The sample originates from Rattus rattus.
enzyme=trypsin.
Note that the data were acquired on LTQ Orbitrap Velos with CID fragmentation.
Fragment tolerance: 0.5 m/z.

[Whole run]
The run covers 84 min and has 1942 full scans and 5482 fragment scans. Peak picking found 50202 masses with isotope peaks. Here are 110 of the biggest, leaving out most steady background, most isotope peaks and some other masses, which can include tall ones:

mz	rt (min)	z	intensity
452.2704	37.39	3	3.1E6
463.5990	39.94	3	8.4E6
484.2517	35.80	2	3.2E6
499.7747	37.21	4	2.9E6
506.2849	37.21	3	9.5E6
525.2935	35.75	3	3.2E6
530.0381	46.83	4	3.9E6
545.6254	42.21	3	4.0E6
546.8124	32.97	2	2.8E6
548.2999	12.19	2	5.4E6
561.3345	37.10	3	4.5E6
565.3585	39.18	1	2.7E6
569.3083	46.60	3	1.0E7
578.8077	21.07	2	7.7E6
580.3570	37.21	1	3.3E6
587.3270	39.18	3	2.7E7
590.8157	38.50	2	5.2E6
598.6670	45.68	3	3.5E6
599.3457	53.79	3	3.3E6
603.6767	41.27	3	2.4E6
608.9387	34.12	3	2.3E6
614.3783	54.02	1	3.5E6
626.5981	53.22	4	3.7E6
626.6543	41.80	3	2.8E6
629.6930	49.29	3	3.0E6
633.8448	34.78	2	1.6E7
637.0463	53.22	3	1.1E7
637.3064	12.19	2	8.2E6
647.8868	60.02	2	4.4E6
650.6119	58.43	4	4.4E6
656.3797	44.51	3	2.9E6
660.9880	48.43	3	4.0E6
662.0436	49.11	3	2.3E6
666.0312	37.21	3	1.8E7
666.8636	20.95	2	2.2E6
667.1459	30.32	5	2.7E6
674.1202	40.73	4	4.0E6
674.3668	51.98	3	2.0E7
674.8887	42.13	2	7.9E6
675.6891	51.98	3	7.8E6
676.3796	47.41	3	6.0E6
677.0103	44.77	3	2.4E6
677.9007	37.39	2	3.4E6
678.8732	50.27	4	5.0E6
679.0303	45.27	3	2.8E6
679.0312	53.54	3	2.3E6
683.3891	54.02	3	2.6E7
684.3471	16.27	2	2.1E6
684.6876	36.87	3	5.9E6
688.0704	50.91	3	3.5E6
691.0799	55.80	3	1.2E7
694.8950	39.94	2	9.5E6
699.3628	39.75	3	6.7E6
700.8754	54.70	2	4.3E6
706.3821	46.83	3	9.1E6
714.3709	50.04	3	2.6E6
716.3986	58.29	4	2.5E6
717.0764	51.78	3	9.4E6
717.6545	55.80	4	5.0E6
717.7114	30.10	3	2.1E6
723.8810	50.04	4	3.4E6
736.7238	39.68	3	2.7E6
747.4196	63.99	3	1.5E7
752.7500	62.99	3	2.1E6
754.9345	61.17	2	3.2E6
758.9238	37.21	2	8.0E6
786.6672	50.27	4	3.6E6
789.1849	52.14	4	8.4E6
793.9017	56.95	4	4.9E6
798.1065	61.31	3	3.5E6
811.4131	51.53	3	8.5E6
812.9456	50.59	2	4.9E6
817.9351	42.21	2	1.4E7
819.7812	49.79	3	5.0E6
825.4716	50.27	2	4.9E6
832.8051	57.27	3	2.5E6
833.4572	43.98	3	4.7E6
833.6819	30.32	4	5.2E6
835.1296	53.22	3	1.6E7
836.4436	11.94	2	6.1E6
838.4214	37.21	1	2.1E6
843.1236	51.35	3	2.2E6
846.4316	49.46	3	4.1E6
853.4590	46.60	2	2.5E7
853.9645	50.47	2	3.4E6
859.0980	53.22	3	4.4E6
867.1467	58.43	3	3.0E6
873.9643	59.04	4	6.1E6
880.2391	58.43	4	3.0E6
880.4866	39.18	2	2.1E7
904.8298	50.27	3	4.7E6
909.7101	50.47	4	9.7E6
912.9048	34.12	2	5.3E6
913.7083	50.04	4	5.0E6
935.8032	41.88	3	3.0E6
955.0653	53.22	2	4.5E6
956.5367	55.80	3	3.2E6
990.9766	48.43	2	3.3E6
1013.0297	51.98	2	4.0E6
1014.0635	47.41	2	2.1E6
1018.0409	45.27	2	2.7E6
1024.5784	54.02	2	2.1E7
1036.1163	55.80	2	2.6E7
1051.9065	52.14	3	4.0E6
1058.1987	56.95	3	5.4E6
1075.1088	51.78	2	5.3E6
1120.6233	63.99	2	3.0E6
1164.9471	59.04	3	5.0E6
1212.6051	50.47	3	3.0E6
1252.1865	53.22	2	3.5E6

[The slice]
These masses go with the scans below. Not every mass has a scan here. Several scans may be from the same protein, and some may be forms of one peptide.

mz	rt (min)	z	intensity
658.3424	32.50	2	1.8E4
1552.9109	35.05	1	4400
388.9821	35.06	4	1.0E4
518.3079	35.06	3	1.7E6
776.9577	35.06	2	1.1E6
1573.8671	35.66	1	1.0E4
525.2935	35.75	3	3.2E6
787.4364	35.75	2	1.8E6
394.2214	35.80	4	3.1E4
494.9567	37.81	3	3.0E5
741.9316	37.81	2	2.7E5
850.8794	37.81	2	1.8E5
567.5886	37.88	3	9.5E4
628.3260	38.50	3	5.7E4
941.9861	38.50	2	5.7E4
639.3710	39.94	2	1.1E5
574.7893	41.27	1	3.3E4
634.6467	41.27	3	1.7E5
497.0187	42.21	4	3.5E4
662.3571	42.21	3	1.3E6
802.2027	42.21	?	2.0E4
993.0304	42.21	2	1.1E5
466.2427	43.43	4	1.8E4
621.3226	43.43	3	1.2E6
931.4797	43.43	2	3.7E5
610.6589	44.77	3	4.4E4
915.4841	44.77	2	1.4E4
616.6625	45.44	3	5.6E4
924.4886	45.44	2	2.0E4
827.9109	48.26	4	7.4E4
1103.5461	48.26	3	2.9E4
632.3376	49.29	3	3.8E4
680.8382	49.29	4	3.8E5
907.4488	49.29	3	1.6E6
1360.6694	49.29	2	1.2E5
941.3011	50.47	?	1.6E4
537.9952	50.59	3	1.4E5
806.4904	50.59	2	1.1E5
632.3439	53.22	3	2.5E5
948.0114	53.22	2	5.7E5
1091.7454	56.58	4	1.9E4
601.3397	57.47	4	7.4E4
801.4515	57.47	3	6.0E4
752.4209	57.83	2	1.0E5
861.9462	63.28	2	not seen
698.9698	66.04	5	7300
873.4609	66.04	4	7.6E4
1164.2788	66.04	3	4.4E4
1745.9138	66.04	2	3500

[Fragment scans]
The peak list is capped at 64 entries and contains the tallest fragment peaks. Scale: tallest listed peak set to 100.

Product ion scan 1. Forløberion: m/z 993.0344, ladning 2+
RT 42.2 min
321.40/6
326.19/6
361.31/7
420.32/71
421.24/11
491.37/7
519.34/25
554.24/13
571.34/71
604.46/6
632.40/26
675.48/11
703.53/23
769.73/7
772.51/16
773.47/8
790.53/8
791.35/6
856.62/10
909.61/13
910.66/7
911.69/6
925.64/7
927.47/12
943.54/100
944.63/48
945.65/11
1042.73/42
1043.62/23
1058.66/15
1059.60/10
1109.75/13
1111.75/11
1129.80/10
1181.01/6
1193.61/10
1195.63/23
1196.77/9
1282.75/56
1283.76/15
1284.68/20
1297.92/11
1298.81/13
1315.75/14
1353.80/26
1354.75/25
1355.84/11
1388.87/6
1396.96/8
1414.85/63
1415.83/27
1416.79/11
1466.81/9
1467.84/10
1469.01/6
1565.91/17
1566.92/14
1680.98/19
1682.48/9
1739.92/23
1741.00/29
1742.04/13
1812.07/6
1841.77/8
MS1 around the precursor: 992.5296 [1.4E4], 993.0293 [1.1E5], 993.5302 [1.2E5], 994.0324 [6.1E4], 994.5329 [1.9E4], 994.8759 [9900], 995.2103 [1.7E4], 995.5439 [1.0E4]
Candidate: (+304.21)-DVLASHDSSVVPLDAR, 0.99
From: Conserved oligomeric Golgi complex subunit 6 (Cog6, Q68FP9, Rattus norvegicus)
Fragment matches: y(3) = 361.31, b(1) = 420.32, b(1) iso1 = 421.24, a(2) = 491.37, b(2) = 519.34, y(5) = 571.34, a(3) = 604.46, b(3) = 632.40, a(4) = 675.48, b(4) = 703.53, b(5)-H2O = 772.51, b(5)-H2O iso1 = 773.47, b(5) = 790.53, y(8) = 856.62, b(6)-H2O = 909.61, b(6)-H2O iso1 = 910.66, y(9)-H2O = 925.64, b(6) = 927.47, y(9) = 943.54, y(9) iso1 = 944.63, b(7) = 1042.73, b(7) iso1 = 1043.62, y(10) = 1058.66, y(10) iso1 = 1059.60, b(8) = 1129.80, y(11) = 1195.63, y(11) iso1 = 1196.77, y(12) = 1282.75, y(12) iso1 = 1283.76, b(10) = 1315.75, y(13) = 1353.80, y(13) iso1 = 1354.75, b(11) = 1414.85, b(11) iso1 = 1415.83, y(14) = 1466.81, y(15) = 1565.91, y(15) iso1 = 1566.92, b(14) = 1739.92, b(14) iso1 = 1741.00

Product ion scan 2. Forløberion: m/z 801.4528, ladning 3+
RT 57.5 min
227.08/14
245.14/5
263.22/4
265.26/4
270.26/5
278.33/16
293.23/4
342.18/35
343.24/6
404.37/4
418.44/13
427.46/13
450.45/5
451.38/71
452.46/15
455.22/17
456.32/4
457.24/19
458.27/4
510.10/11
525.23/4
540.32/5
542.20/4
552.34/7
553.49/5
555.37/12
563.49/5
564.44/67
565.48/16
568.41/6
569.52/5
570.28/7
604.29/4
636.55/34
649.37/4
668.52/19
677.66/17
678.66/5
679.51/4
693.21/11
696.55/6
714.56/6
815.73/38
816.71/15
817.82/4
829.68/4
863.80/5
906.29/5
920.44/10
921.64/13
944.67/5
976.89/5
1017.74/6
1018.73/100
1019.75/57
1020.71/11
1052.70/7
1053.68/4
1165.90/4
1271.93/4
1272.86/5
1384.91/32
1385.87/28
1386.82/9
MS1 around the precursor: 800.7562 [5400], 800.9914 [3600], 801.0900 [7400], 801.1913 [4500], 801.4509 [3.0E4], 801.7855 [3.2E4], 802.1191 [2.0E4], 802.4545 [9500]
Candidate: (+304.21)-LHLFPDEDIPEDILK(+304.21), 0.99
From: Large ribosomal subunit protein uL13m (Mrpl13, F7FDQ1, Rattus norvegicus)
Fragment matches: b(2)(2+) = 278.33, b(1) = 418.44, y(1) = 451.38, y(1) iso1 = 452.46, b(5)(2+) = 457.24, y(6)(2+) = 510.10, b(2) = 555.37, y(2) = 564.44, y(2) iso1 = 565.48, b(8)(2+) = 636.55, b(3) = 668.52, y(3) = 677.66, y(3) iso1 = 678.66, b(9)(2+) = 693.21, b(4) = 815.73, b(4) iso1 = 816.71, b(12)(2+) = 863.80, b(13)(2+) = 920.44, y(5) = 921.64, b(14)(2+) = 976.89, y(6) = 1018.73, y(6) iso1 = 1019.75, b(8) = 1271.93, b(9) = 1384.91, b(9) iso1 = 1385.87

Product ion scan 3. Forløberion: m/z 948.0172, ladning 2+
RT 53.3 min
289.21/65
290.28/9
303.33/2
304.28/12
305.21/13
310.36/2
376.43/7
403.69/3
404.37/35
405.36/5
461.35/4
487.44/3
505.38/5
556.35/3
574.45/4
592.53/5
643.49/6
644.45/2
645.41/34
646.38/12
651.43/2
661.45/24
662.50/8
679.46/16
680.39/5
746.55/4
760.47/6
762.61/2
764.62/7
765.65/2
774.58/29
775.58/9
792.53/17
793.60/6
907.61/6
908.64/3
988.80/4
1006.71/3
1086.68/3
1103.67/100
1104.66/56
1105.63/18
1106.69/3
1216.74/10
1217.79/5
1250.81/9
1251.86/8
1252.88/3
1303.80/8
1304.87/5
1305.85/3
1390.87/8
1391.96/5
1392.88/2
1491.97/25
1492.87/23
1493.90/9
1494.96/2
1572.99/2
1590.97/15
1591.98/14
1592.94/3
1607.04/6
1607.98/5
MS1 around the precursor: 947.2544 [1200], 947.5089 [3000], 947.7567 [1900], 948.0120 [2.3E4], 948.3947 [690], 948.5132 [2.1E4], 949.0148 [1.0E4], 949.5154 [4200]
Candidate: (+304.21)-VTSSIPVFDLQDGGR, 0.90
From: Pogo transposable element derived with ZNF domain (Pogz, A0ABK0LDR4, Rattus norvegicus)
Fragment matches: y(3) = 289.21, a(1) = 376.43, b(1) or y(4) = 404.37, b(2)-H2O = 487.44, b(2) = 505.38, b(3)-H2O = 574.45, b(3) = 592.53, y(6) = 645.41, y(6) iso1 = 646.38, a(4) = 651.43, b(4)-H2O = 661.45, b(4) = 679.46, b(4) iso1 = 680.39, y(14)(2+) = 746.55, y(7) = 760.47, a(5) = 764.62, b(5)-H2O = 774.58, b(5)-H2O iso1 = 775.58, b(5) = 792.53, b(5) iso1 = 793.60, y(8) = 907.61, y(8) iso1 = 908.64, b(7) = 988.80, y(9) = 1006.71, y(10)-NH3 = 1086.68, y(10) = 1103.67, y(10) iso1 = 1104.66, y(11) = 1216.74, y(11) iso1 = 1217.79, b(9) = 1250.81, b(9) iso1 = 1251.86, y(12) = 1303.80, y(12) iso1 = 1304.87, y(13) = 1390.87, y(13) iso1 = 1391.96, b(11) = 1491.97, b(11) iso1 = 1492.87, b(12) = 1607.04, b(12) iso1 = 1607.98

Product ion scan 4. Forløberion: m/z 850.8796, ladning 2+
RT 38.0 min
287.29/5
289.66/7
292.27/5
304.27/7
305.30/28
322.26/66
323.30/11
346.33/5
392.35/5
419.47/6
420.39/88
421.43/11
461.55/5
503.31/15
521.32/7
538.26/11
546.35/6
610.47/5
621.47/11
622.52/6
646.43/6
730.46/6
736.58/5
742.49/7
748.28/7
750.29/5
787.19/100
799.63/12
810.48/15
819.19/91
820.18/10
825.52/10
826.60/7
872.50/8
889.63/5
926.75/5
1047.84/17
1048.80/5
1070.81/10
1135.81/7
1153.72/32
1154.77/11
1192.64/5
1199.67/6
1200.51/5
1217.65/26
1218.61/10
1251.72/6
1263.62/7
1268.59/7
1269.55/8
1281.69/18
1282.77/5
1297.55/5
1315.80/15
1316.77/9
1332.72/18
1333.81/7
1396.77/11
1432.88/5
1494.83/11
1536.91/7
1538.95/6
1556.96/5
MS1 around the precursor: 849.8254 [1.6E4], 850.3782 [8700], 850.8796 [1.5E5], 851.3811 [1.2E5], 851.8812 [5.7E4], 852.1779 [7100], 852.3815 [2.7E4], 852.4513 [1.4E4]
Candidate: (+304.21)-DM(+15.99)SGTM(+15.99)GFSEFR, 0.99
From: Sorcin (Sri, A0ABK0LNI2, Rattus norvegicus)
Fragment matches: y(2)-H2O = 304.27, y(2)-NH3 = 305.30, y(2) = 322.26, a(1) = 392.35, b(1) = 420.39, b(1) iso1 = 421.43, y(4)-NH3 = 521.32, y(4) = 538.26, y(6) = 742.49, y(7)-NH3 = 872.50, y(7) = 889.63, y(9) = 1047.84, y(9) iso1 = 1048.80, y(11)-H2O = 1263.62, y(11) = 1281.69, y(11) iso1 = 1282.77

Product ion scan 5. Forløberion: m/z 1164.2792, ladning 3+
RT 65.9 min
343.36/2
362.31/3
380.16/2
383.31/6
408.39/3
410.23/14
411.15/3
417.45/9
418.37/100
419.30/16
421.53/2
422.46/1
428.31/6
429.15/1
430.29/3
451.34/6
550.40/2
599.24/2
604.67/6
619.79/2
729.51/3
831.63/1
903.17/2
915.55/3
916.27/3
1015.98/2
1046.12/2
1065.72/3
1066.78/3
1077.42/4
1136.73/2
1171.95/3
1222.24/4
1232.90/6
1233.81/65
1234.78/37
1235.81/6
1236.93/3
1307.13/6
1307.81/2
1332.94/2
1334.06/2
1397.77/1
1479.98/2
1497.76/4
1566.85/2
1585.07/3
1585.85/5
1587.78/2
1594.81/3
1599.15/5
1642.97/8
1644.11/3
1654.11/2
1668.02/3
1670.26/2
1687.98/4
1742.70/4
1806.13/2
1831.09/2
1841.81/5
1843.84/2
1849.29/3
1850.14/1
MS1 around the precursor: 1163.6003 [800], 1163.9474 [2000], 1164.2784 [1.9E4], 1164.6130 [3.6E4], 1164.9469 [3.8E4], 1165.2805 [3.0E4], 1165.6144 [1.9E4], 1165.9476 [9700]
Candidate: (+304.21)-IVSSASTDLQDYTYYFVPAPW(+31.99)LSVK(+304.21), 0.85
From: a variant or close relative of AP-2 complex subunit alpha-2 (Ap2a2, P18484, Rattus norvegicus)
Fragment matches: b(1) = 418.37, b(1) iso1 = 419.30, y(1) = 451.34, y(2) = 550.40, b(3) = 604.67, b(14)-H2O(2+) = 916.27, y(7) = 1136.73, y(8) = 1233.81, y(8) iso1 = 1234.78, y(9) = 1332.94, y(9) iso1 = 1334.06, y(10) = 1479.98, b(12) = 1585.07, y(11) = 1642.97, y(11) iso1 = 1644.11, b(13)-H2O = 1668.02, y(12) = 1806.13

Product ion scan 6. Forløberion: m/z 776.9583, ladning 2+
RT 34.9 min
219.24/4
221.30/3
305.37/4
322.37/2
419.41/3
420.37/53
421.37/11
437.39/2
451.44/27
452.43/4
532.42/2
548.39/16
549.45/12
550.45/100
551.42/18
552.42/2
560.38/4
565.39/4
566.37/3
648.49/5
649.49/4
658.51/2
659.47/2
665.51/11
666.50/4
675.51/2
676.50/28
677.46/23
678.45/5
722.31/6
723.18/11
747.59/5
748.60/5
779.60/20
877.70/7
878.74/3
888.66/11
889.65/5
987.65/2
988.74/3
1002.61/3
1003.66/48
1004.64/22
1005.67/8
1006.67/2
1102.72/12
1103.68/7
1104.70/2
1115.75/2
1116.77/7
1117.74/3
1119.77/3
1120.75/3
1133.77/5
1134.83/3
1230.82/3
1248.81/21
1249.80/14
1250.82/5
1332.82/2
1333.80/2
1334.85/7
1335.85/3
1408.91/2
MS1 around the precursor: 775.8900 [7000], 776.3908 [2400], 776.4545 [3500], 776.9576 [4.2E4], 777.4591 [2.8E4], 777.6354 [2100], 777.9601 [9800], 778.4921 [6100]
Candidate: (+304.21)-DQQVLDVK(+304.21), 0.99
From: SUMO-activating enzyme subunit 2 (Uba2, B1WC32, Rattus norvegicus)
Fragment matches: b(1) = 420.37, b(1) iso1 = 421.37, y(1) = 451.44, y(1) iso1 = 452.43, y(2)-H2O = 532.42, b(2) = 548.39, y(2) = 550.45, y(2) iso1 = 551.42, b(3)-H2O = 658.51, b(3)-NH3 = 659.47, y(3) = 665.51, y(3) iso1 = 666.50, b(3) = 676.50, a(4) = 747.59, y(5) = 877.70, y(5) iso1 = 878.74, b(5) = 888.66, b(5) iso1 = 889.65, y(6)-H2O = 987.65, y(6)-NH3 = 988.74, b(6) = 1003.66, b(6) iso1 = 1004.64, b(7) = 1102.72, b(7) iso1 = 1103.68, y(7)-H2O = 1115.75, y(7)-NH3 = 1116.77, y(7)-NH3 iso1 = 1117.74, y(7) = 1133.77, y(7) iso1 = 1134.83

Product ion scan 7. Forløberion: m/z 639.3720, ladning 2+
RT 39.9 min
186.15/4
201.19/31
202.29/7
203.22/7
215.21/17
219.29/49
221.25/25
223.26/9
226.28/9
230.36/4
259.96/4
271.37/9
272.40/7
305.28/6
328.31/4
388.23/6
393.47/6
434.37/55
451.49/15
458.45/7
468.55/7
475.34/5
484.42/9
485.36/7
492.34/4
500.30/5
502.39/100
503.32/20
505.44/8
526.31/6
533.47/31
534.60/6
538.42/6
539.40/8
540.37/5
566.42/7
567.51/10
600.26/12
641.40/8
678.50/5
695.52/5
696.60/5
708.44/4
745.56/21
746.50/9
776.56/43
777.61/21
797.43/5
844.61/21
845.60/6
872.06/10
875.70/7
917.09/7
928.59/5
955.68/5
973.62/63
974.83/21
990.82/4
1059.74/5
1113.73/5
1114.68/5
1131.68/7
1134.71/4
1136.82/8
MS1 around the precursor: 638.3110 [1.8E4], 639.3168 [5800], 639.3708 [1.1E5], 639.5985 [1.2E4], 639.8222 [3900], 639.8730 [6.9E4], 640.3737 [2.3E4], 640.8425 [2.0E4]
Candidate: (+304.21)-EVQDLTLR, 0.90
From: GrpE protein homolog (Grpel2, A0ABK0LM34, Rattus norvegicus)
Fragment matches: y(2)-NH3 = 271.37, b(1) = 434.37, y(4)-H2O = 484.42, y(4) = 502.39, y(4) iso1 = 503.32, a(2) = 505.44, b(2) = 533.47, b(2) iso1 = 534.60, y(6) = 745.56, y(6) iso1 = 746.50, b(4) = 776.56, b(4) iso1 = 777.61, y(7) = 844.61, y(7) iso1 = 845.60, b(6)-NH3 = 973.62

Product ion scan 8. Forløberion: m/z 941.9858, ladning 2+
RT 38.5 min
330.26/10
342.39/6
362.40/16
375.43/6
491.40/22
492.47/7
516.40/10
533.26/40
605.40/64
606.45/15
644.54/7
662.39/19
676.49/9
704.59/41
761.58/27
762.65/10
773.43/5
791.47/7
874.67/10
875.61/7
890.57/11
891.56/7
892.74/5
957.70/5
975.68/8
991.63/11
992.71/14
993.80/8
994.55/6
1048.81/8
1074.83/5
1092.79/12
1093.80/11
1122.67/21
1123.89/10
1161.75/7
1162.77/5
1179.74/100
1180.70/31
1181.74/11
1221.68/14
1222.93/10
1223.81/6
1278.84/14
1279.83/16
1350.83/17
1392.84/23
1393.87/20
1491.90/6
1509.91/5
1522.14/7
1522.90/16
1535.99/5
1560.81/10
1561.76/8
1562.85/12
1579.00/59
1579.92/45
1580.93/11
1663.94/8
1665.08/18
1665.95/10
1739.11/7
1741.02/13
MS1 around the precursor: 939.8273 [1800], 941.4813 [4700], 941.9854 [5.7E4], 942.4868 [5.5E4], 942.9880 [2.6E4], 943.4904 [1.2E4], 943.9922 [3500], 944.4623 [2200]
Candidate: (+304.21)-GENVSTTEVEGTLSR, 0.99
From: Arachidonate--CoA ligase (Slc27a4, A6JTS4, Rattus norvegicus)
Fragment matches: b(1) = 362.40, y(3) = 375.43, b(2) = 491.40, b(2) iso1 = 492.47, y(5)-NH3 = 516.40, y(5) = 533.26, b(3) = 605.40, b(3) iso1 = 606.45, y(6)-H2O = 644.54, y(6) = 662.39, a(4) = 676.49, b(4) = 704.59, y(7) = 761.58, y(7) iso1 = 762.65, b(5)-H2O = 773.43, b(5) = 791.47, b(6)-H2O = 874.67, y(8) = 890.57, y(8) iso1 = 891.56, b(7)-H2O = 975.68, y(9) = 991.63, y(10)-H2O = 1074.83, y(10) = 1092.79, b(8) = 1122.67, y(11)-H2O = 1161.75, y(11) = 1179.74, y(11) iso1 = 1180.70, b(9) = 1221.68, y(12) = 1278.84, b(10) = 1350.83, y(13) = 1392.84, y(13) iso1 = 1393.87, b(12)-NH3 = 1491.90

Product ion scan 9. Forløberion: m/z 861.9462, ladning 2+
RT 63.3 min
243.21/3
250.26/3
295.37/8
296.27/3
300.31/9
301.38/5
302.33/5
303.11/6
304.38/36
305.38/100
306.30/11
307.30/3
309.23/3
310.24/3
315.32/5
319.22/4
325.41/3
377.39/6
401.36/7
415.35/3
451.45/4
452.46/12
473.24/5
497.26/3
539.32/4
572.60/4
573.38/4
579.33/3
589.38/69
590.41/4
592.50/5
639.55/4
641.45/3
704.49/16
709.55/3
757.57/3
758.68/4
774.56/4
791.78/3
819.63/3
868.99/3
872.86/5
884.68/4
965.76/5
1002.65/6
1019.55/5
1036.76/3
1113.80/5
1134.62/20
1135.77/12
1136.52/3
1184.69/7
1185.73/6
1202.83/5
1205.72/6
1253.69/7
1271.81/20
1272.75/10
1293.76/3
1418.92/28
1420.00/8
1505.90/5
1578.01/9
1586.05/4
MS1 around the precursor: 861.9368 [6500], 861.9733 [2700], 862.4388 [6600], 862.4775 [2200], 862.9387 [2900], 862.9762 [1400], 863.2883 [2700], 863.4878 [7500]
Candidate: (+304.21)-FSAFFDDAPVFR, 0.99
From: Pre-mRNA-splicing factor ATP-dependent RNA helicase DHX16 (Dhx16, A0A9K3Y7B8, Rattus norvegicus)
Fragment matches: y(2)-H2O = 304.38, b(1) = 452.46, b(2) = 539.32, y(5) = 589.38, y(5) iso1 = 590.41, b(3)-H2O = 592.50, y(6) = 704.49, b(4) = 757.57, y(7) = 819.63, b(6) = 1019.55, b(7) = 1134.62, b(7) iso1 = 1135.77, y(10) = 1184.69, y(10) iso1 = 1185.73, b(8) = 1205.72, y(11)-H2O = 1253.69, y(11) = 1271.81, y(11) iso1 = 1272.75

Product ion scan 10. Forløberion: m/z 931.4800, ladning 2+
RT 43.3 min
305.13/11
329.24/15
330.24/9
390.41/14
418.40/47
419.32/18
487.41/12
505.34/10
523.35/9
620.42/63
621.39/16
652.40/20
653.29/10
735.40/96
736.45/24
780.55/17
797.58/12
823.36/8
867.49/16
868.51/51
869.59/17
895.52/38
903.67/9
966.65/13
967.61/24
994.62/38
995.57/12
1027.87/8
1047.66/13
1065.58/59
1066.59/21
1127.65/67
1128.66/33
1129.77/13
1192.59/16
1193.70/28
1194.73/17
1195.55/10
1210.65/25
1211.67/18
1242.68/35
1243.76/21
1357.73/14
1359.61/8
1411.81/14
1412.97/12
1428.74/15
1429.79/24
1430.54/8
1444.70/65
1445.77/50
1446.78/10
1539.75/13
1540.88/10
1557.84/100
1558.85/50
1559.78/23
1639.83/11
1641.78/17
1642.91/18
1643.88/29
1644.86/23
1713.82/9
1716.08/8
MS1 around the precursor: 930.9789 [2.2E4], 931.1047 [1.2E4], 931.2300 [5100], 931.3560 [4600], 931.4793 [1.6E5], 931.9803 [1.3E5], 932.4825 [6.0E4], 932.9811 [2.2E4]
Candidate: (+304.21)-ISDDC(+57.02)VAQW(+31.99)K(+304.21), 0.90
From: Tyrosine--tRNA ligase, cytoplasmic (Yars1, Q4KM49, Rattus norvegicus)
Fragment matches: a(1) = 390.41, b(1) = 418.40, b(1) iso1 = 419.32, b(2)-H2O = 487.41, b(2) = 505.34, b(3) = 620.42, b(3) iso1 = 621.39, y(2)-NH3 = 652.40, y(2)-NH3 iso1 = 653.29, b(4) = 735.40, b(4) iso1 = 736.45, y(3)-NH3 = 780.55, y(3) = 797.58, a(5) = 867.49, y(4) = 868.51, y(4) iso1 = 869.59, b(5) = 895.52, y(5) = 967.61, b(6) = 994.62, b(6) iso1 = 995.57, b(7)-H2O = 1047.66, b(7) = 1065.58, b(7) iso1 = 1066.59, y(6) = 1127.65, y(6) iso1 = 1128.66, b(8) = 1193.70, b(8) iso1 = 1194.73, y(7) = 1242.68, y(7) iso1 = 1243.76, y(8) = 1357.73, b(9) = 1411.81, b(9) iso1 = 1412.97, y(9) = 1444.70, y(9) iso1 = 1445.77

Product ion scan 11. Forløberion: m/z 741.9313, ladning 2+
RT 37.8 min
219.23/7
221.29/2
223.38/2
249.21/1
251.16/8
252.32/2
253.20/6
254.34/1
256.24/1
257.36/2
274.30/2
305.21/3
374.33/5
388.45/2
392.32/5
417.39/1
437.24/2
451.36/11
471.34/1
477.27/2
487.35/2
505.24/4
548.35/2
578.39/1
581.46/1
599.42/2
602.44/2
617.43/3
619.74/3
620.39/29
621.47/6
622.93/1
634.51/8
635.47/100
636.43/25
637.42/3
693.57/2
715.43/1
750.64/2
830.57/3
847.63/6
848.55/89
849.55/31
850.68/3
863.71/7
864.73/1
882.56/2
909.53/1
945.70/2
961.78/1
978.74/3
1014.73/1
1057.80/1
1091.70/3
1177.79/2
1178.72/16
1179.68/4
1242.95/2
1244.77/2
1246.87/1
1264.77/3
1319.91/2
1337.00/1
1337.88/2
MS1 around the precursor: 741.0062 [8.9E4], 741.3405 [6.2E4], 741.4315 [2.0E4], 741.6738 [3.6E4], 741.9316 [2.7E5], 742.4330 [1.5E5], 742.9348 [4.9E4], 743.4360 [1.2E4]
Candidate: (+304.21)-SLDLDPSK(+304.21), 0.99
From: 3-ketoacyl-CoA thiolase, mitochondrial (Acaa2, P13437, Rattus norvegicus)
Fragment matches: b(1) = 392.32, y(1) = 451.36, y(3)-H2O = 617.43, b(3) = 620.39, b(3) iso1 = 621.47, y(3) = 635.47, y(3) iso1 = 636.43, y(4) = 750.64, b(5)-H2O = 830.57, b(5) = 848.55, b(5) iso1 = 849.55, y(5) = 863.71, y(5) iso1 = 864.73, b(6) = 945.70, y(6) = 978.74, y(7) = 1091.70

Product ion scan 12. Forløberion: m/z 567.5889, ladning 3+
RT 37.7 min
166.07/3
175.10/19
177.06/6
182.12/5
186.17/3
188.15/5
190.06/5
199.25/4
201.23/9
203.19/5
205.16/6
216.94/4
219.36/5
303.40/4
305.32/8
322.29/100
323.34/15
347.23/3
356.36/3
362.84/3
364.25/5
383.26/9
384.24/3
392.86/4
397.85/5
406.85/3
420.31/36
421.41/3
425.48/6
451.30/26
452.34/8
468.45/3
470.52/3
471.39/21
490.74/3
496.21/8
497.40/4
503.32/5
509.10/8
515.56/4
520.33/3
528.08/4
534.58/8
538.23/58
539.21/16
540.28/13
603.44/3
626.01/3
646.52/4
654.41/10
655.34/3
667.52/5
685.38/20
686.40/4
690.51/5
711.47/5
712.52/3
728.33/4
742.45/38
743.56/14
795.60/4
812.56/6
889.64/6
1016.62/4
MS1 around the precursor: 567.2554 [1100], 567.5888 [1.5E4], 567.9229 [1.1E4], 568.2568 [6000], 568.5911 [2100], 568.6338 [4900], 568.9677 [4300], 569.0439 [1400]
Same neutral mass as scan 4, in a different charge state and at about the same time. Shared peaks include scan 4's b(1), y(2), y(4) and y(6).
Candidate: (+304.21)-DM(+15.99)SGTM(+15.99)GFSEFR, 0.99
From: Sorcin (Sri, A0ABK0LNI2, Rattus norvegicus)
Fragment matches: y(1) = 175.10, y(2) = 322.29, b(1) = 420.31, b(1) iso1 = 421.41, y(3) = 451.30, y(3) iso1 = 452.34, b(6)-H2O(2+) = 471.39, y(4)-H2O = 520.33, y(4) = 538.23, y(4) iso1 = 539.21, b(3) = 654.41, b(3) iso1 = 655.34, y(5) = 685.38, y(5) iso1 = 686.40, b(10)(2+) = 690.51, b(4) = 711.47, y(6) = 742.45, y(6) iso1 = 743.56, b(5) = 812.56, b(7) = 1016.62

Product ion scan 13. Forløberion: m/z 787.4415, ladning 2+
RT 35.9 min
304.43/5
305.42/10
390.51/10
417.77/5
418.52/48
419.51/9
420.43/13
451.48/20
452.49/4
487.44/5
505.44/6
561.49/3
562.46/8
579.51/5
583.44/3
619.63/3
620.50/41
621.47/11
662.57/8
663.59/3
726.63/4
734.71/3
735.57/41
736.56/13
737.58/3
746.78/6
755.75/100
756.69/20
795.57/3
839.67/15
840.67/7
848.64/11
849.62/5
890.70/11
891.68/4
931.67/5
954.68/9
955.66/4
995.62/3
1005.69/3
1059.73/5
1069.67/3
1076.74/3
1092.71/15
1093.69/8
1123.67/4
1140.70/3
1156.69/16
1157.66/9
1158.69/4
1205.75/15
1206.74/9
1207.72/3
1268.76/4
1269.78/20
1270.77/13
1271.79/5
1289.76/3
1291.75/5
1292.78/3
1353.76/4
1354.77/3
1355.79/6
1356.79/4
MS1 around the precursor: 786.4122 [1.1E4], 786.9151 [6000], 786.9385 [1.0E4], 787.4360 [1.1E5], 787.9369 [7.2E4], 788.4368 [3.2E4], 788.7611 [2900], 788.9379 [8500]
Candidate: (+304.21)-ISDDLM(+15.99)QK(+304.21), 0.99
From: 26S proteasome non-ATPase regulatory subunit 3 (Psmd3, A6HIT6, Rattus norvegicus)
Fragment matches: a(1) = 390.51, b(1) = 418.52, b(1) iso1 = 419.51, y(4)(2+) = 420.43, y(1) = 451.48, y(1) iso1 = 452.49, b(2)-H2O = 487.44, b(2) = 505.44, y(2)-H2O = 561.49, y(2)-NH3 = 562.46, y(2) = 579.51, b(3) = 620.50, b(3) iso1 = 621.47, y(3) = 726.63, b(4) = 735.57, b(4) iso1 = 736.56, y(4) = 839.67, y(4) iso1 = 840.67, b(5) = 848.64, b(5) iso1 = 849.62, y(5) = 954.68, y(5) iso1 = 955.66, b(6) = 995.62, y(6) = 1069.67, b(7) = 1123.67, y(7) = 1156.69, y(7) iso1 = 1157.66

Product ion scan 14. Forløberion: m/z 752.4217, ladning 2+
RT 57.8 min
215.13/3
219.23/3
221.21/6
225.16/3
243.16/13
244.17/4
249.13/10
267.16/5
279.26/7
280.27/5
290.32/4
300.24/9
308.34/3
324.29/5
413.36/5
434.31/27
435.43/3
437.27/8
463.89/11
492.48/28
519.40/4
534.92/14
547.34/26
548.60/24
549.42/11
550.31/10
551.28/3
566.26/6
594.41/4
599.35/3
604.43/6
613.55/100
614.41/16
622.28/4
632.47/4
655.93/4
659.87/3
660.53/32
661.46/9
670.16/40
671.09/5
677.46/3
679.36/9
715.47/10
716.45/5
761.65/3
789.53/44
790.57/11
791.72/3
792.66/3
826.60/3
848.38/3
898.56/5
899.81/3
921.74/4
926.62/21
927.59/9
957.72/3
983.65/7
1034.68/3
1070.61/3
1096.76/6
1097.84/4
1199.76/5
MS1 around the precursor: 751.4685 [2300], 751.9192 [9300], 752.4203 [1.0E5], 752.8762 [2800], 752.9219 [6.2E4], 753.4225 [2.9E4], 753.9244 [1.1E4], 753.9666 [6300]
Candidate: (+304.21)-EIIEHGIELF, 0.99
From: Brefeldin A-inhibited guanine nucleotide-exchange protein 2 (Arfgef2, Q7TSU1, Rattus norvegicus)
Fragment matches: y(2) = 279.26, b(1) = 434.31, b(1) iso1 = 435.43, b(5)(2+) = 463.89, b(6)(2+) = 492.48, a(2) = 519.40, b(2) = 547.34, b(8)(2+) = 613.55, a(3) = 632.47, b(3) = 660.53, b(3) iso1 = 661.46, b(9)(2+) = 670.16, y(6) = 715.47, y(6) iso1 = 716.45, a(4) = 761.65, b(4) = 789.53, b(4) iso1 = 790.57, a(5) = 898.56, b(5) = 926.62, b(5) iso1 = 927.59, y(8) = 957.72, b(6) = 983.65, y(9) = 1070.61, b(7) = 1096.76, b(7) iso1 = 1097.84

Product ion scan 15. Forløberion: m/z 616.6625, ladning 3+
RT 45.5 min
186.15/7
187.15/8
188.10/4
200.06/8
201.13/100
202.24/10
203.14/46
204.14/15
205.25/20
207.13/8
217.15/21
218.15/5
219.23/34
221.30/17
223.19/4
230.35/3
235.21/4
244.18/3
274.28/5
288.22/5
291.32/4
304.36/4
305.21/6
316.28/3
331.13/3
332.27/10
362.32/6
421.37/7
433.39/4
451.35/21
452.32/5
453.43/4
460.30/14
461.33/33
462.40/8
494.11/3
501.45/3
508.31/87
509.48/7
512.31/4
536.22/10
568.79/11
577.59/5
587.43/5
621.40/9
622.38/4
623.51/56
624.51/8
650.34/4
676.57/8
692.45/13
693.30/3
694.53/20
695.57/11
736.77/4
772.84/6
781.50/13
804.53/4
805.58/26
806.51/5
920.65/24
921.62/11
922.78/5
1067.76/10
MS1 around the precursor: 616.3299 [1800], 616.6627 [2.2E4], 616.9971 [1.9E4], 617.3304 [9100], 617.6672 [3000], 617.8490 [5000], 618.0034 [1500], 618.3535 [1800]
Candidate: (+304.21)-GVC(+57.02)ALDFSADGK(+304.21), 0.99
From: EMAP like 6 (Eml6, A0ABK0LRF1, Rattus norvegicus)
Fragment matches: b(1) = 362.32, y(1) = 451.35, y(1) iso1 = 452.32, b(2) = 461.33, b(2) iso1 = 462.40, y(2) = 508.31, y(2) iso1 = 509.48, b(8)-H2O(2+) = 568.79, b(3) = 621.40, b(3) iso1 = 622.38, y(3) = 623.51, y(3) iso1 = 624.51, b(4) = 692.45, b(4) iso1 = 693.30, y(4) or y(10)(2+) = 694.53, y(5) = 781.50, b(5) = 805.58, b(5) iso1 = 806.51, b(6) = 920.65, b(6) iso1 = 921.62, b(7) = 1067.76

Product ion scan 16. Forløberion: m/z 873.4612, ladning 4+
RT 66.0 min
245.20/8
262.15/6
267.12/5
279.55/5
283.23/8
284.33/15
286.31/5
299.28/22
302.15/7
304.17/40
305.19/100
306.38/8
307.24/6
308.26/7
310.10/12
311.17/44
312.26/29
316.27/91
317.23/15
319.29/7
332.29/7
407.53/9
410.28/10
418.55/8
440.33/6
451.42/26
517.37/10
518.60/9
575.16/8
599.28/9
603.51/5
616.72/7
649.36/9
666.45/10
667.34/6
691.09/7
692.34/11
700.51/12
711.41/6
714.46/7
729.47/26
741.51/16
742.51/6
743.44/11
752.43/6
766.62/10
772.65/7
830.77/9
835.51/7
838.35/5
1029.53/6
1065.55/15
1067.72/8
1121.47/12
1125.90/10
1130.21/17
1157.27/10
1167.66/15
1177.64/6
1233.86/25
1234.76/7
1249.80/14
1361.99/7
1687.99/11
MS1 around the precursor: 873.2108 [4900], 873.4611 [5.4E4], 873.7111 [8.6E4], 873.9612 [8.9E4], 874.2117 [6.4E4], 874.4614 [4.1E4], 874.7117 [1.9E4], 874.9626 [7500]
Candidate: (+304.21)-IVSSASTDLQDYTYYFVPAPW(+31.99)LSVK(+304.21), 0.35
From: a variant or close relative of AP-2 complex subunit alpha-2 (Ap2a2, P18484, Rattus norvegicus), if the peptide is right
Fragment matches: y(3)(2+) = 319.29, b(1) = 418.55, y(1) = 451.42, b(2) = 517.37, b(8) or y(6) = 1065.55, y(16)(2+) = 1157.27, y(8) = 1233.86, y(8) iso1 = 1234.76

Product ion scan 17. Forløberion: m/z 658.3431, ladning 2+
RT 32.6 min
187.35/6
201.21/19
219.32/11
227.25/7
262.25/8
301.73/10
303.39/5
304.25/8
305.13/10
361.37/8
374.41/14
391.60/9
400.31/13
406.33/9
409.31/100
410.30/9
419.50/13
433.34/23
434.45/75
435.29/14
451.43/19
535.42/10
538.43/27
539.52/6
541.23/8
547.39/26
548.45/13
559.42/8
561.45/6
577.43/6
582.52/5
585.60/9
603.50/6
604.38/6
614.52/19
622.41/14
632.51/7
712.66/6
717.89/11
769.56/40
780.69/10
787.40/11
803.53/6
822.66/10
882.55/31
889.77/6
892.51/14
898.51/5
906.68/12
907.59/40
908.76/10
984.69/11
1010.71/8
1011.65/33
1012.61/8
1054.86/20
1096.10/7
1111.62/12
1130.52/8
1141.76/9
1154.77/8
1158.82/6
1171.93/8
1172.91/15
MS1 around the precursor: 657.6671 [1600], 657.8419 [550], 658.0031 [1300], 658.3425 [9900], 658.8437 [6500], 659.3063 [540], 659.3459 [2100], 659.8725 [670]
Candidate: (+304.21)-EIGTSDFSR, 0.98
From: Cyclin E2 (Predicted) (Ccne2, A6JFS7, Rattus norvegicus)
Fragment matches: y(2) = 262.25, a(1) = 406.33, y(3) = 409.31, y(3) iso1 = 410.30, b(1) = 434.45, b(1) iso1 = 435.29, b(2) = 547.39, b(3) = 604.38, y(6) = 712.66, y(7) = 769.56, y(8) = 882.55, b(6) = 907.59, b(6) iso1 = 908.76, b(8) = 1141.76

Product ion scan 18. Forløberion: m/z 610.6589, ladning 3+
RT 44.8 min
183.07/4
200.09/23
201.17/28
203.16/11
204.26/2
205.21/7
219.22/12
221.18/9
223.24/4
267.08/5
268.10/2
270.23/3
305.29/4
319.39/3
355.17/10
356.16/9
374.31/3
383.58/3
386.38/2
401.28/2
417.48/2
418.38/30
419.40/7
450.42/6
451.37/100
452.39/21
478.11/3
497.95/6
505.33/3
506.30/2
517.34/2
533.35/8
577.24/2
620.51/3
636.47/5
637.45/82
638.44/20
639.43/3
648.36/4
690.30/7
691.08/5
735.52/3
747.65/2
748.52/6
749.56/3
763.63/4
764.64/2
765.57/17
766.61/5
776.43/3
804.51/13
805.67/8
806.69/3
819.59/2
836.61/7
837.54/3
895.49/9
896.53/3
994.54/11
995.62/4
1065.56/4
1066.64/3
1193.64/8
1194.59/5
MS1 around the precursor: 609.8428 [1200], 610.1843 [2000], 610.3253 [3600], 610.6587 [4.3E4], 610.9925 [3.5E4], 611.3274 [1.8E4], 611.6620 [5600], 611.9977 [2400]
Compared with scan 10, this peptide measures about 31.99 Da lighter. Recurring here: scan 10's b(1), b(2), b(4), b(5), b(6), b(7) and b(8). Shifted by that mass: scan 10's y(3) to 765.57, y(4) to 836.61.
Candidate: (+304.21)-ISDDC(+57.02)VAQWK(+304.21), 0.99
From: Tyrosine--tRNA ligase, cytoplasmic (Yars1, Q4KM49, Rattus norvegicus)
Fragment matches: y(2)(2+) = 319.39, b(1) = 418.38, b(1) iso1 = 419.40, y(1) = 451.37, y(1) iso1 = 452.39, b(6)(2+) = 497.95, b(2) = 505.33, b(7)(2+) = 533.35, y(2) = 637.45, y(2) iso1 = 638.44, b(4) = 735.52, y(3)-NH3 = 748.52, y(3)-NH3 iso1 = 749.56, y(3) = 765.57, y(3) iso1 = 766.61, y(4) = 836.61, y(4) iso1 = 837.54, b(5) = 895.49, b(5) iso1 = 896.53, b(6) = 994.54, b(6) iso1 = 995.62, b(7) = 1065.56, b(7) iso1 = 1066.64, b(8) = 1193.64, b(8) iso1 = 1194.59

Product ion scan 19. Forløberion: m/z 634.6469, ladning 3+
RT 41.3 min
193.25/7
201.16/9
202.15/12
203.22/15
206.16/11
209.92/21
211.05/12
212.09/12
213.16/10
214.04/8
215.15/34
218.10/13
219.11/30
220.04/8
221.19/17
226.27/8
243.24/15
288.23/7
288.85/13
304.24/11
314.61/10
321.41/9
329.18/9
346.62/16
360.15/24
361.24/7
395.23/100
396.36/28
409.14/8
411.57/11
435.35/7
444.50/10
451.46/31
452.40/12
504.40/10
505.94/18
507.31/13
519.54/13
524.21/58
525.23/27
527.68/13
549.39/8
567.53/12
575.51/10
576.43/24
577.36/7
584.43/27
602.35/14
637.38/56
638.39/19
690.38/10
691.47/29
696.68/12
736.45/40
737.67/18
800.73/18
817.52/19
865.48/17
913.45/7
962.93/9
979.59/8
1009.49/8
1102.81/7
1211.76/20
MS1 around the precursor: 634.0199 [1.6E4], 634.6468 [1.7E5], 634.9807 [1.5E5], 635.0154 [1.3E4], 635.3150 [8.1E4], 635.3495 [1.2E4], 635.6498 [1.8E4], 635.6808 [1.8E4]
Candidate: (+304.21)-RDDGSW(+15.99)EVIEGYR, 0.75
From: Glutamate dehydrogenase 1, mitochondrial (Glud1, P10860, Rattus norvegicus), if the peptide is right
Fragment matches: b(2)(2+) = 288.85, y(3) = 395.23, y(3) iso1 = 396.36, y(4)-NH3 = 507.31, b(6)(2+) = 519.54, y(4) = 524.21, y(4) iso1 = 525.23, b(2) = 576.43, b(2) iso1 = 577.36, y(5) = 637.38, y(5) iso1 = 638.39, b(3) = 691.47, y(6) = 736.45, b(5)-H2O = 817.52, y(7) = 865.48, y(10) = 1211.76

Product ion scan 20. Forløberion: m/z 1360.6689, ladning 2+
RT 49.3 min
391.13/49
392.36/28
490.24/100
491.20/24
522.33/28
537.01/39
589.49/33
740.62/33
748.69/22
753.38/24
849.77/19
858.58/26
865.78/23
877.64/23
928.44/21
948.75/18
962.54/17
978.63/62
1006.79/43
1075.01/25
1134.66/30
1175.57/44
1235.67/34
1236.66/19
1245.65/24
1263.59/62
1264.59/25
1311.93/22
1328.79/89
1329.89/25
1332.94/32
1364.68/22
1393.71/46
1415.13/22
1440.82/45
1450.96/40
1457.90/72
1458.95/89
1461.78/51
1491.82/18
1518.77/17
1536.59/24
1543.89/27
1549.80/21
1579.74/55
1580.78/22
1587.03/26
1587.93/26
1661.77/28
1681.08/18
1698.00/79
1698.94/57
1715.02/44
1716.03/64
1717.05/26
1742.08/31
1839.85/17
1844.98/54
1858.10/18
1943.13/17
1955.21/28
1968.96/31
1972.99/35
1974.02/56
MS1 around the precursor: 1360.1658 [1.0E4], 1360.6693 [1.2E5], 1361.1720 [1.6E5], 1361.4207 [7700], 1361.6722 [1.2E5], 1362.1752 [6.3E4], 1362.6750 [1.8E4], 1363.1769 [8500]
Candidate: (+304.21)-SAEREEQEESVYNLYVSEVR, 0.99
From: Dystonin (Dst, A0A8I5ZQD4, Rattus norvegicus)
Fragment matches: y(4) = 490.24, y(4) iso1 = 491.20, y(5) = 589.49, b(10)(2+) = 740.62, b(4) = 748.69, y(7) = 865.78, b(5) = 877.64, y(8)-NH3 = 962.54, b(6) = 1006.79, b(7) = 1134.66, b(8)-H2O = 1245.65, b(8) = 1263.59, b(8) iso1 = 1264.59, y(11) = 1328.79, y(11) iso1 = 1329.89, a(9) = 1364.68, y(12) = 1457.90, b(10)-H2O = 1461.78, y(13) = 1587.03, y(13) iso1 = 1587.93, y(14) = 1715.02, b(12) = 1742.08, b(14) = 1968.96, y(16) = 1972.99

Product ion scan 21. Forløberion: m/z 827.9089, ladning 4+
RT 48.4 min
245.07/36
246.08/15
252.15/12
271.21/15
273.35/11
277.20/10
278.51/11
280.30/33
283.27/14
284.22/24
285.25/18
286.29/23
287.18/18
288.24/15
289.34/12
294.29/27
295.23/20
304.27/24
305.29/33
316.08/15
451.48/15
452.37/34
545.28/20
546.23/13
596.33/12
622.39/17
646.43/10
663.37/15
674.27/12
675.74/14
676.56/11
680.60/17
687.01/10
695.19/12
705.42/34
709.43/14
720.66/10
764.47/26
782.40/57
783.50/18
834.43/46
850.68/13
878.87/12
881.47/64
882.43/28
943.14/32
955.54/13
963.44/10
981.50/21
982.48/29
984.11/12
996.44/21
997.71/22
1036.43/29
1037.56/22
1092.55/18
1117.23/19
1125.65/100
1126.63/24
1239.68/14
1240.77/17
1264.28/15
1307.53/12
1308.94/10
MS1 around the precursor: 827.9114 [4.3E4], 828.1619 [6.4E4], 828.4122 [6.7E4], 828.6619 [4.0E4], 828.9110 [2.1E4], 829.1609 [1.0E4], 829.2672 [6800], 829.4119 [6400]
Candidate: (+304.21)-M(+15.99)GSSVVDEISVEEVNK(+304.21)M(+15.99)EC(+57.02)QLER, 0.99
From: Structural maintenance of chromosomes protein (Smc4, A0A8I5ZMN6, Rattus norvegicus)
Fragment matches: y(4)(2+) = 273.35, y(2)-H2O = 286.29, y(2) = 304.27, b(1) = 452.37, y(4) = 545.28, b(3) = 596.33, y(5) = 705.42, b(5)-H2O or y(9)(2+) = 764.47, b(5) = 782.40, b(5) iso1 = 783.50, y(6) = 834.43, y(11)(2+) = 878.87, b(6) = 881.47, b(6) iso1 = 882.43, y(12)(2+) = 943.14, y(7)-H2O = 963.44, y(7) = 981.50, b(7) = 996.44, y(14)(2+) = 1036.43, y(15)(2+) = 1092.55, b(8) = 1125.65, b(8) iso1 = 1126.63, y(18)(2+) = 1264.28

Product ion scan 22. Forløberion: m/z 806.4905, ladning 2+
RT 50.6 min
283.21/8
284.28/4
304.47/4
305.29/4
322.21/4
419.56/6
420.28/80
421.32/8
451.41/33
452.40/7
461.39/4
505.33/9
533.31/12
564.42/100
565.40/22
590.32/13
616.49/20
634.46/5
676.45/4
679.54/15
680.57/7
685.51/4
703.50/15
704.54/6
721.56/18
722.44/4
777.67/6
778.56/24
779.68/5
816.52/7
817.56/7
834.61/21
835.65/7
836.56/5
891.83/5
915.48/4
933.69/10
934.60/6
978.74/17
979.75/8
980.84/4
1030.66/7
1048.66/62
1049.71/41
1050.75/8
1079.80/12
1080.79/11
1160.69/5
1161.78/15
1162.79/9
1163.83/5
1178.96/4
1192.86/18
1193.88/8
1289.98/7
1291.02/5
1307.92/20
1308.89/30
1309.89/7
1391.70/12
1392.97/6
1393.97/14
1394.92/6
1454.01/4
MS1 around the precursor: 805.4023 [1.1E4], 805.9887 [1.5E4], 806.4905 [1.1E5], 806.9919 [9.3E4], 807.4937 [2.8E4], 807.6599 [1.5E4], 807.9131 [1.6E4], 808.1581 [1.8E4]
Candidate: (+304.21)-DLTSIVDIK(+304.21), 0.99
From: RCR-type E3 ubiquitin transferase (Mycbp2, A0A8I6A2N3, Rattus norvegicus)
Fragment matches: b(1) = 420.28, b(1) iso1 = 421.32, y(1) = 451.41, y(1) iso1 = 452.40, a(2) = 505.33, b(2) = 533.31, y(2) = 564.42, y(2) iso1 = 565.40, b(3)-H2O = 616.49, b(3) = 634.46, y(3) = 679.54, y(3) iso1 = 680.57, b(4)-H2O = 703.50, b(4)-H2O iso1 = 704.54, b(4) = 721.56, b(4) iso1 = 722.44, y(4) = 778.56, y(4) iso1 = 779.68, b(5)-H2O = 816.52, b(5) = 834.61, b(5) iso1 = 835.65, y(5) = 891.83, b(6) = 933.69, b(6) iso1 = 934.60, y(6) = 978.74, y(6) iso1 = 979.75, b(7)-H2O = 1030.66, b(7) = 1048.66, b(7) iso1 = 1049.71, y(7) = 1079.80, b(8) = 1161.78, b(8) iso1 = 1162.79, y(8) = 1192.86, y(8) iso1 = 1193.88

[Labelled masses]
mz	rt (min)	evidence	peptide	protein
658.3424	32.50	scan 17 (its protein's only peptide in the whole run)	(+304.21)-EIGTSDFSR	Ccne2 (rests on one peptide)
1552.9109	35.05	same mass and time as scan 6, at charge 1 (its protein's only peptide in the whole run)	(+304.21)-DQQVLDVK(+304.21)	Uba2 (rests on one peptide)
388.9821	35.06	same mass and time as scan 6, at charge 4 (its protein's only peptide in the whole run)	(+304.21)-DQQVLDVK(+304.21)	Uba2 (rests on one peptide)
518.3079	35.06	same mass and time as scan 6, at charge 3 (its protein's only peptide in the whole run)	(+304.21)-DQQVLDVK(+304.21)	Uba2 (rests on one peptide)
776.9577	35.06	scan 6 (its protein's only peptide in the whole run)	(+304.21)-DQQVLDVK(+304.21)	Uba2 (rests on one peptide)
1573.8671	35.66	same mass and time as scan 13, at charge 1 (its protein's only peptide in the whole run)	(+304.21)-ISDDLM(+15.99)QK(+304.21)	Psmd3 (rests on one peptide)
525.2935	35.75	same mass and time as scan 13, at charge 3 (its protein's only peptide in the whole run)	(+304.21)-ISDDLM(+15.99)QK(+304.21)	Psmd3 (rests on one peptide)
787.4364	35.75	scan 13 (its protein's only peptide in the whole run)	(+304.21)-ISDDLM(+15.99)QK(+304.21)	Psmd3 (rests on one peptide)
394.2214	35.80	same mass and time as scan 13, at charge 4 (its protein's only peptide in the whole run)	(+304.21)-ISDDLM(+15.99)QK(+304.21)	Psmd3 (rests on one peptide)
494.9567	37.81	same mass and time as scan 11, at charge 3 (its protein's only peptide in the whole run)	(+304.21)-SLDLDPSK(+304.21)	Acaa2 (rests on one peptide)
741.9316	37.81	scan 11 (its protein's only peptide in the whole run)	(+304.21)-SLDLDPSK(+304.21)	Acaa2 (rests on one peptide)
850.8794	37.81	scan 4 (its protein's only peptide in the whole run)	(+304.21)-DM(+15.99)SGTM(+15.99)GFSEFR	Sri (rests on one peptide)
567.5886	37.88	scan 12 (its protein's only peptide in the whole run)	(+304.21)-DM(+15.99)SGTM(+15.99)GFSEFR	Sri (rests on one peptide)
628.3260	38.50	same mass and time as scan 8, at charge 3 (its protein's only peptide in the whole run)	(+304.21)-GENVSTTEVEGTLSR	Slc27a4 (rests on one peptide)
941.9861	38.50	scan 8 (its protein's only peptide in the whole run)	(+304.21)-GENVSTTEVEGTLSR	Slc27a4 (rests on one peptide)
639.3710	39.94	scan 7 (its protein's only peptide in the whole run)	(+304.21)-EVQDLTLR	Grpel2 (rests on one peptide)
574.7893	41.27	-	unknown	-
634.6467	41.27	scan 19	(+304.21)-RDDGSW(+15.99)EVIEGYR (uncertain)	Glud1, if the peptide is right
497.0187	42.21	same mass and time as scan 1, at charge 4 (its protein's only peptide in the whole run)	(+304.21)-DVLASHDSSVVPLDAR	Cog6 (rests on one peptide)
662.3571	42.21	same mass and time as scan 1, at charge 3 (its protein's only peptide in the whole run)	(+304.21)-DVLASHDSSVVPLDAR	Cog6 (rests on one peptide)
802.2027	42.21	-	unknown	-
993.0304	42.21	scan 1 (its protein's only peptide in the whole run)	(+304.21)-DVLASHDSSVVPLDAR	Cog6 (rests on one peptide)
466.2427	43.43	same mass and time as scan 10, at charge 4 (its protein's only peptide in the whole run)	(+304.21)-ISDDC(+57.02)VAQW(+31.99)K(+304.21)	Yars1 (rests on one peptide)
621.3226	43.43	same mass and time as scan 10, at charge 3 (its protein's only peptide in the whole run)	(+304.21)-ISDDC(+57.02)VAQW(+31.99)K(+304.21)	Yars1 (rests on one peptide)
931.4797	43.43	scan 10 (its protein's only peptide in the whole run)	(+304.21)-ISDDC(+57.02)VAQW(+31.99)K(+304.21)	Yars1 (rests on one peptide)
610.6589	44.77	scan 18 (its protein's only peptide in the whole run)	(+304.21)-ISDDC(+57.02)VAQWK(+304.21)	Yars1 (rests on one peptide)
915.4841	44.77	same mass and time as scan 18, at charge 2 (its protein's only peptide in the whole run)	(+304.21)-ISDDC(+57.02)VAQWK(+304.21)	Yars1 (rests on one peptide)
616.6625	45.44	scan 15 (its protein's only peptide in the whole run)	(+304.21)-GVC(+57.02)ALDFSADGK(+304.21)	Eml6 (rests on one peptide)
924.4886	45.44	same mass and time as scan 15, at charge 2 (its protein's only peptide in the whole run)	(+304.21)-GVC(+57.02)ALDFSADGK(+304.21)	Eml6 (rests on one peptide)
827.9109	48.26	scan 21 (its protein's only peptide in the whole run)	(+304.21)-M(+15.99)GSSVVDEISVEEVNK(+304.21)M(+15.99)EC(+57.02)QLER	Smc4 (rests on one peptide)
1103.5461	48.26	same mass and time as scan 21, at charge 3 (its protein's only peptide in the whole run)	(+304.21)-M(+15.99)GSSVVDEISVEEVNK(+304.21)M(+15.99)EC(+57.02)QLER	Smc4 (rests on one peptide)
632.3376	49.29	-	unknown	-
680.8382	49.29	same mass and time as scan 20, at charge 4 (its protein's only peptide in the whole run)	(+304.21)-SAEREEQEESVYNLYVSEVR	Dst (rests on one peptide)
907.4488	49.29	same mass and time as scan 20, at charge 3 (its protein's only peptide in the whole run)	(+304.21)-SAEREEQEESVYNLYVSEVR	Dst (rests on one peptide)
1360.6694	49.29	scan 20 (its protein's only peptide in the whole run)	(+304.21)-SAEREEQEESVYNLYVSEVR	Dst (rests on one peptide)
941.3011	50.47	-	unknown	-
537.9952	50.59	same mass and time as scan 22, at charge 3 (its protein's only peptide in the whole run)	(+304.21)-DLTSIVDIK(+304.21)	Mycbp2 (rests on one peptide)
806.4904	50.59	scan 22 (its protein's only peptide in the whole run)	(+304.21)-DLTSIVDIK(+304.21)	Mycbp2 (rests on one peptide)
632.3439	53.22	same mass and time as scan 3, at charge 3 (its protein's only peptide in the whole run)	(+304.21)-VTSSIPVFDLQDGGR	Pogz (rests on one peptide)
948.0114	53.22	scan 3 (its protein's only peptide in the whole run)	(+304.21)-VTSSIPVFDLQDGGR	Pogz (rests on one peptide)
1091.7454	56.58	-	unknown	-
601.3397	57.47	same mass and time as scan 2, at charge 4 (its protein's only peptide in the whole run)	(+304.21)-LHLFPDEDIPEDILK(+304.21)	Mrpl13 (rests on one peptide)
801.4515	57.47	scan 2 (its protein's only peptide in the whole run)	(+304.21)-LHLFPDEDIPEDILK(+304.21)	Mrpl13 (rests on one peptide)
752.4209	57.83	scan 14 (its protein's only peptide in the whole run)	(+304.21)-EIIEHGIELF	Arfgef2 (rests on one peptide)
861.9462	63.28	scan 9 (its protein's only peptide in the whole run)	(+304.21)-FSAFFDDAPVFR	Dhx16 (rests on one peptide)
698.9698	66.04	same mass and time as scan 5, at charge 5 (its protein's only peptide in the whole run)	(+304.21)-IVSSASTDLQDYTYYFVPAPW(+31.99)LSVK(+304.21)	a variant or close relative of Ap2a2 (rests on one peptide)
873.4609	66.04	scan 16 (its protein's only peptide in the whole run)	(+304.21)-IVSSASTDLQDYTYYFVPAPW(+31.99)LSVK(+304.21) (only a guess)	a variant or close relative of Ap2a2, if the peptide is right (rests on one peptide)
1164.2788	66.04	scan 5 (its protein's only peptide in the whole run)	(+304.21)-IVSSASTDLQDYTYYFVPAPW(+31.99)LSVK(+304.21)	a variant or close relative of Ap2a2 (rests on one peptide)
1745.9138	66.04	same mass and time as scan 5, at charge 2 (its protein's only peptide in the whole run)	(+304.21)-IVSSASTDLQDYTYYFVPAPW(+31.99)LSVK(+304.21)	a variant or close relative of Ap2a2 (rests on one peptide)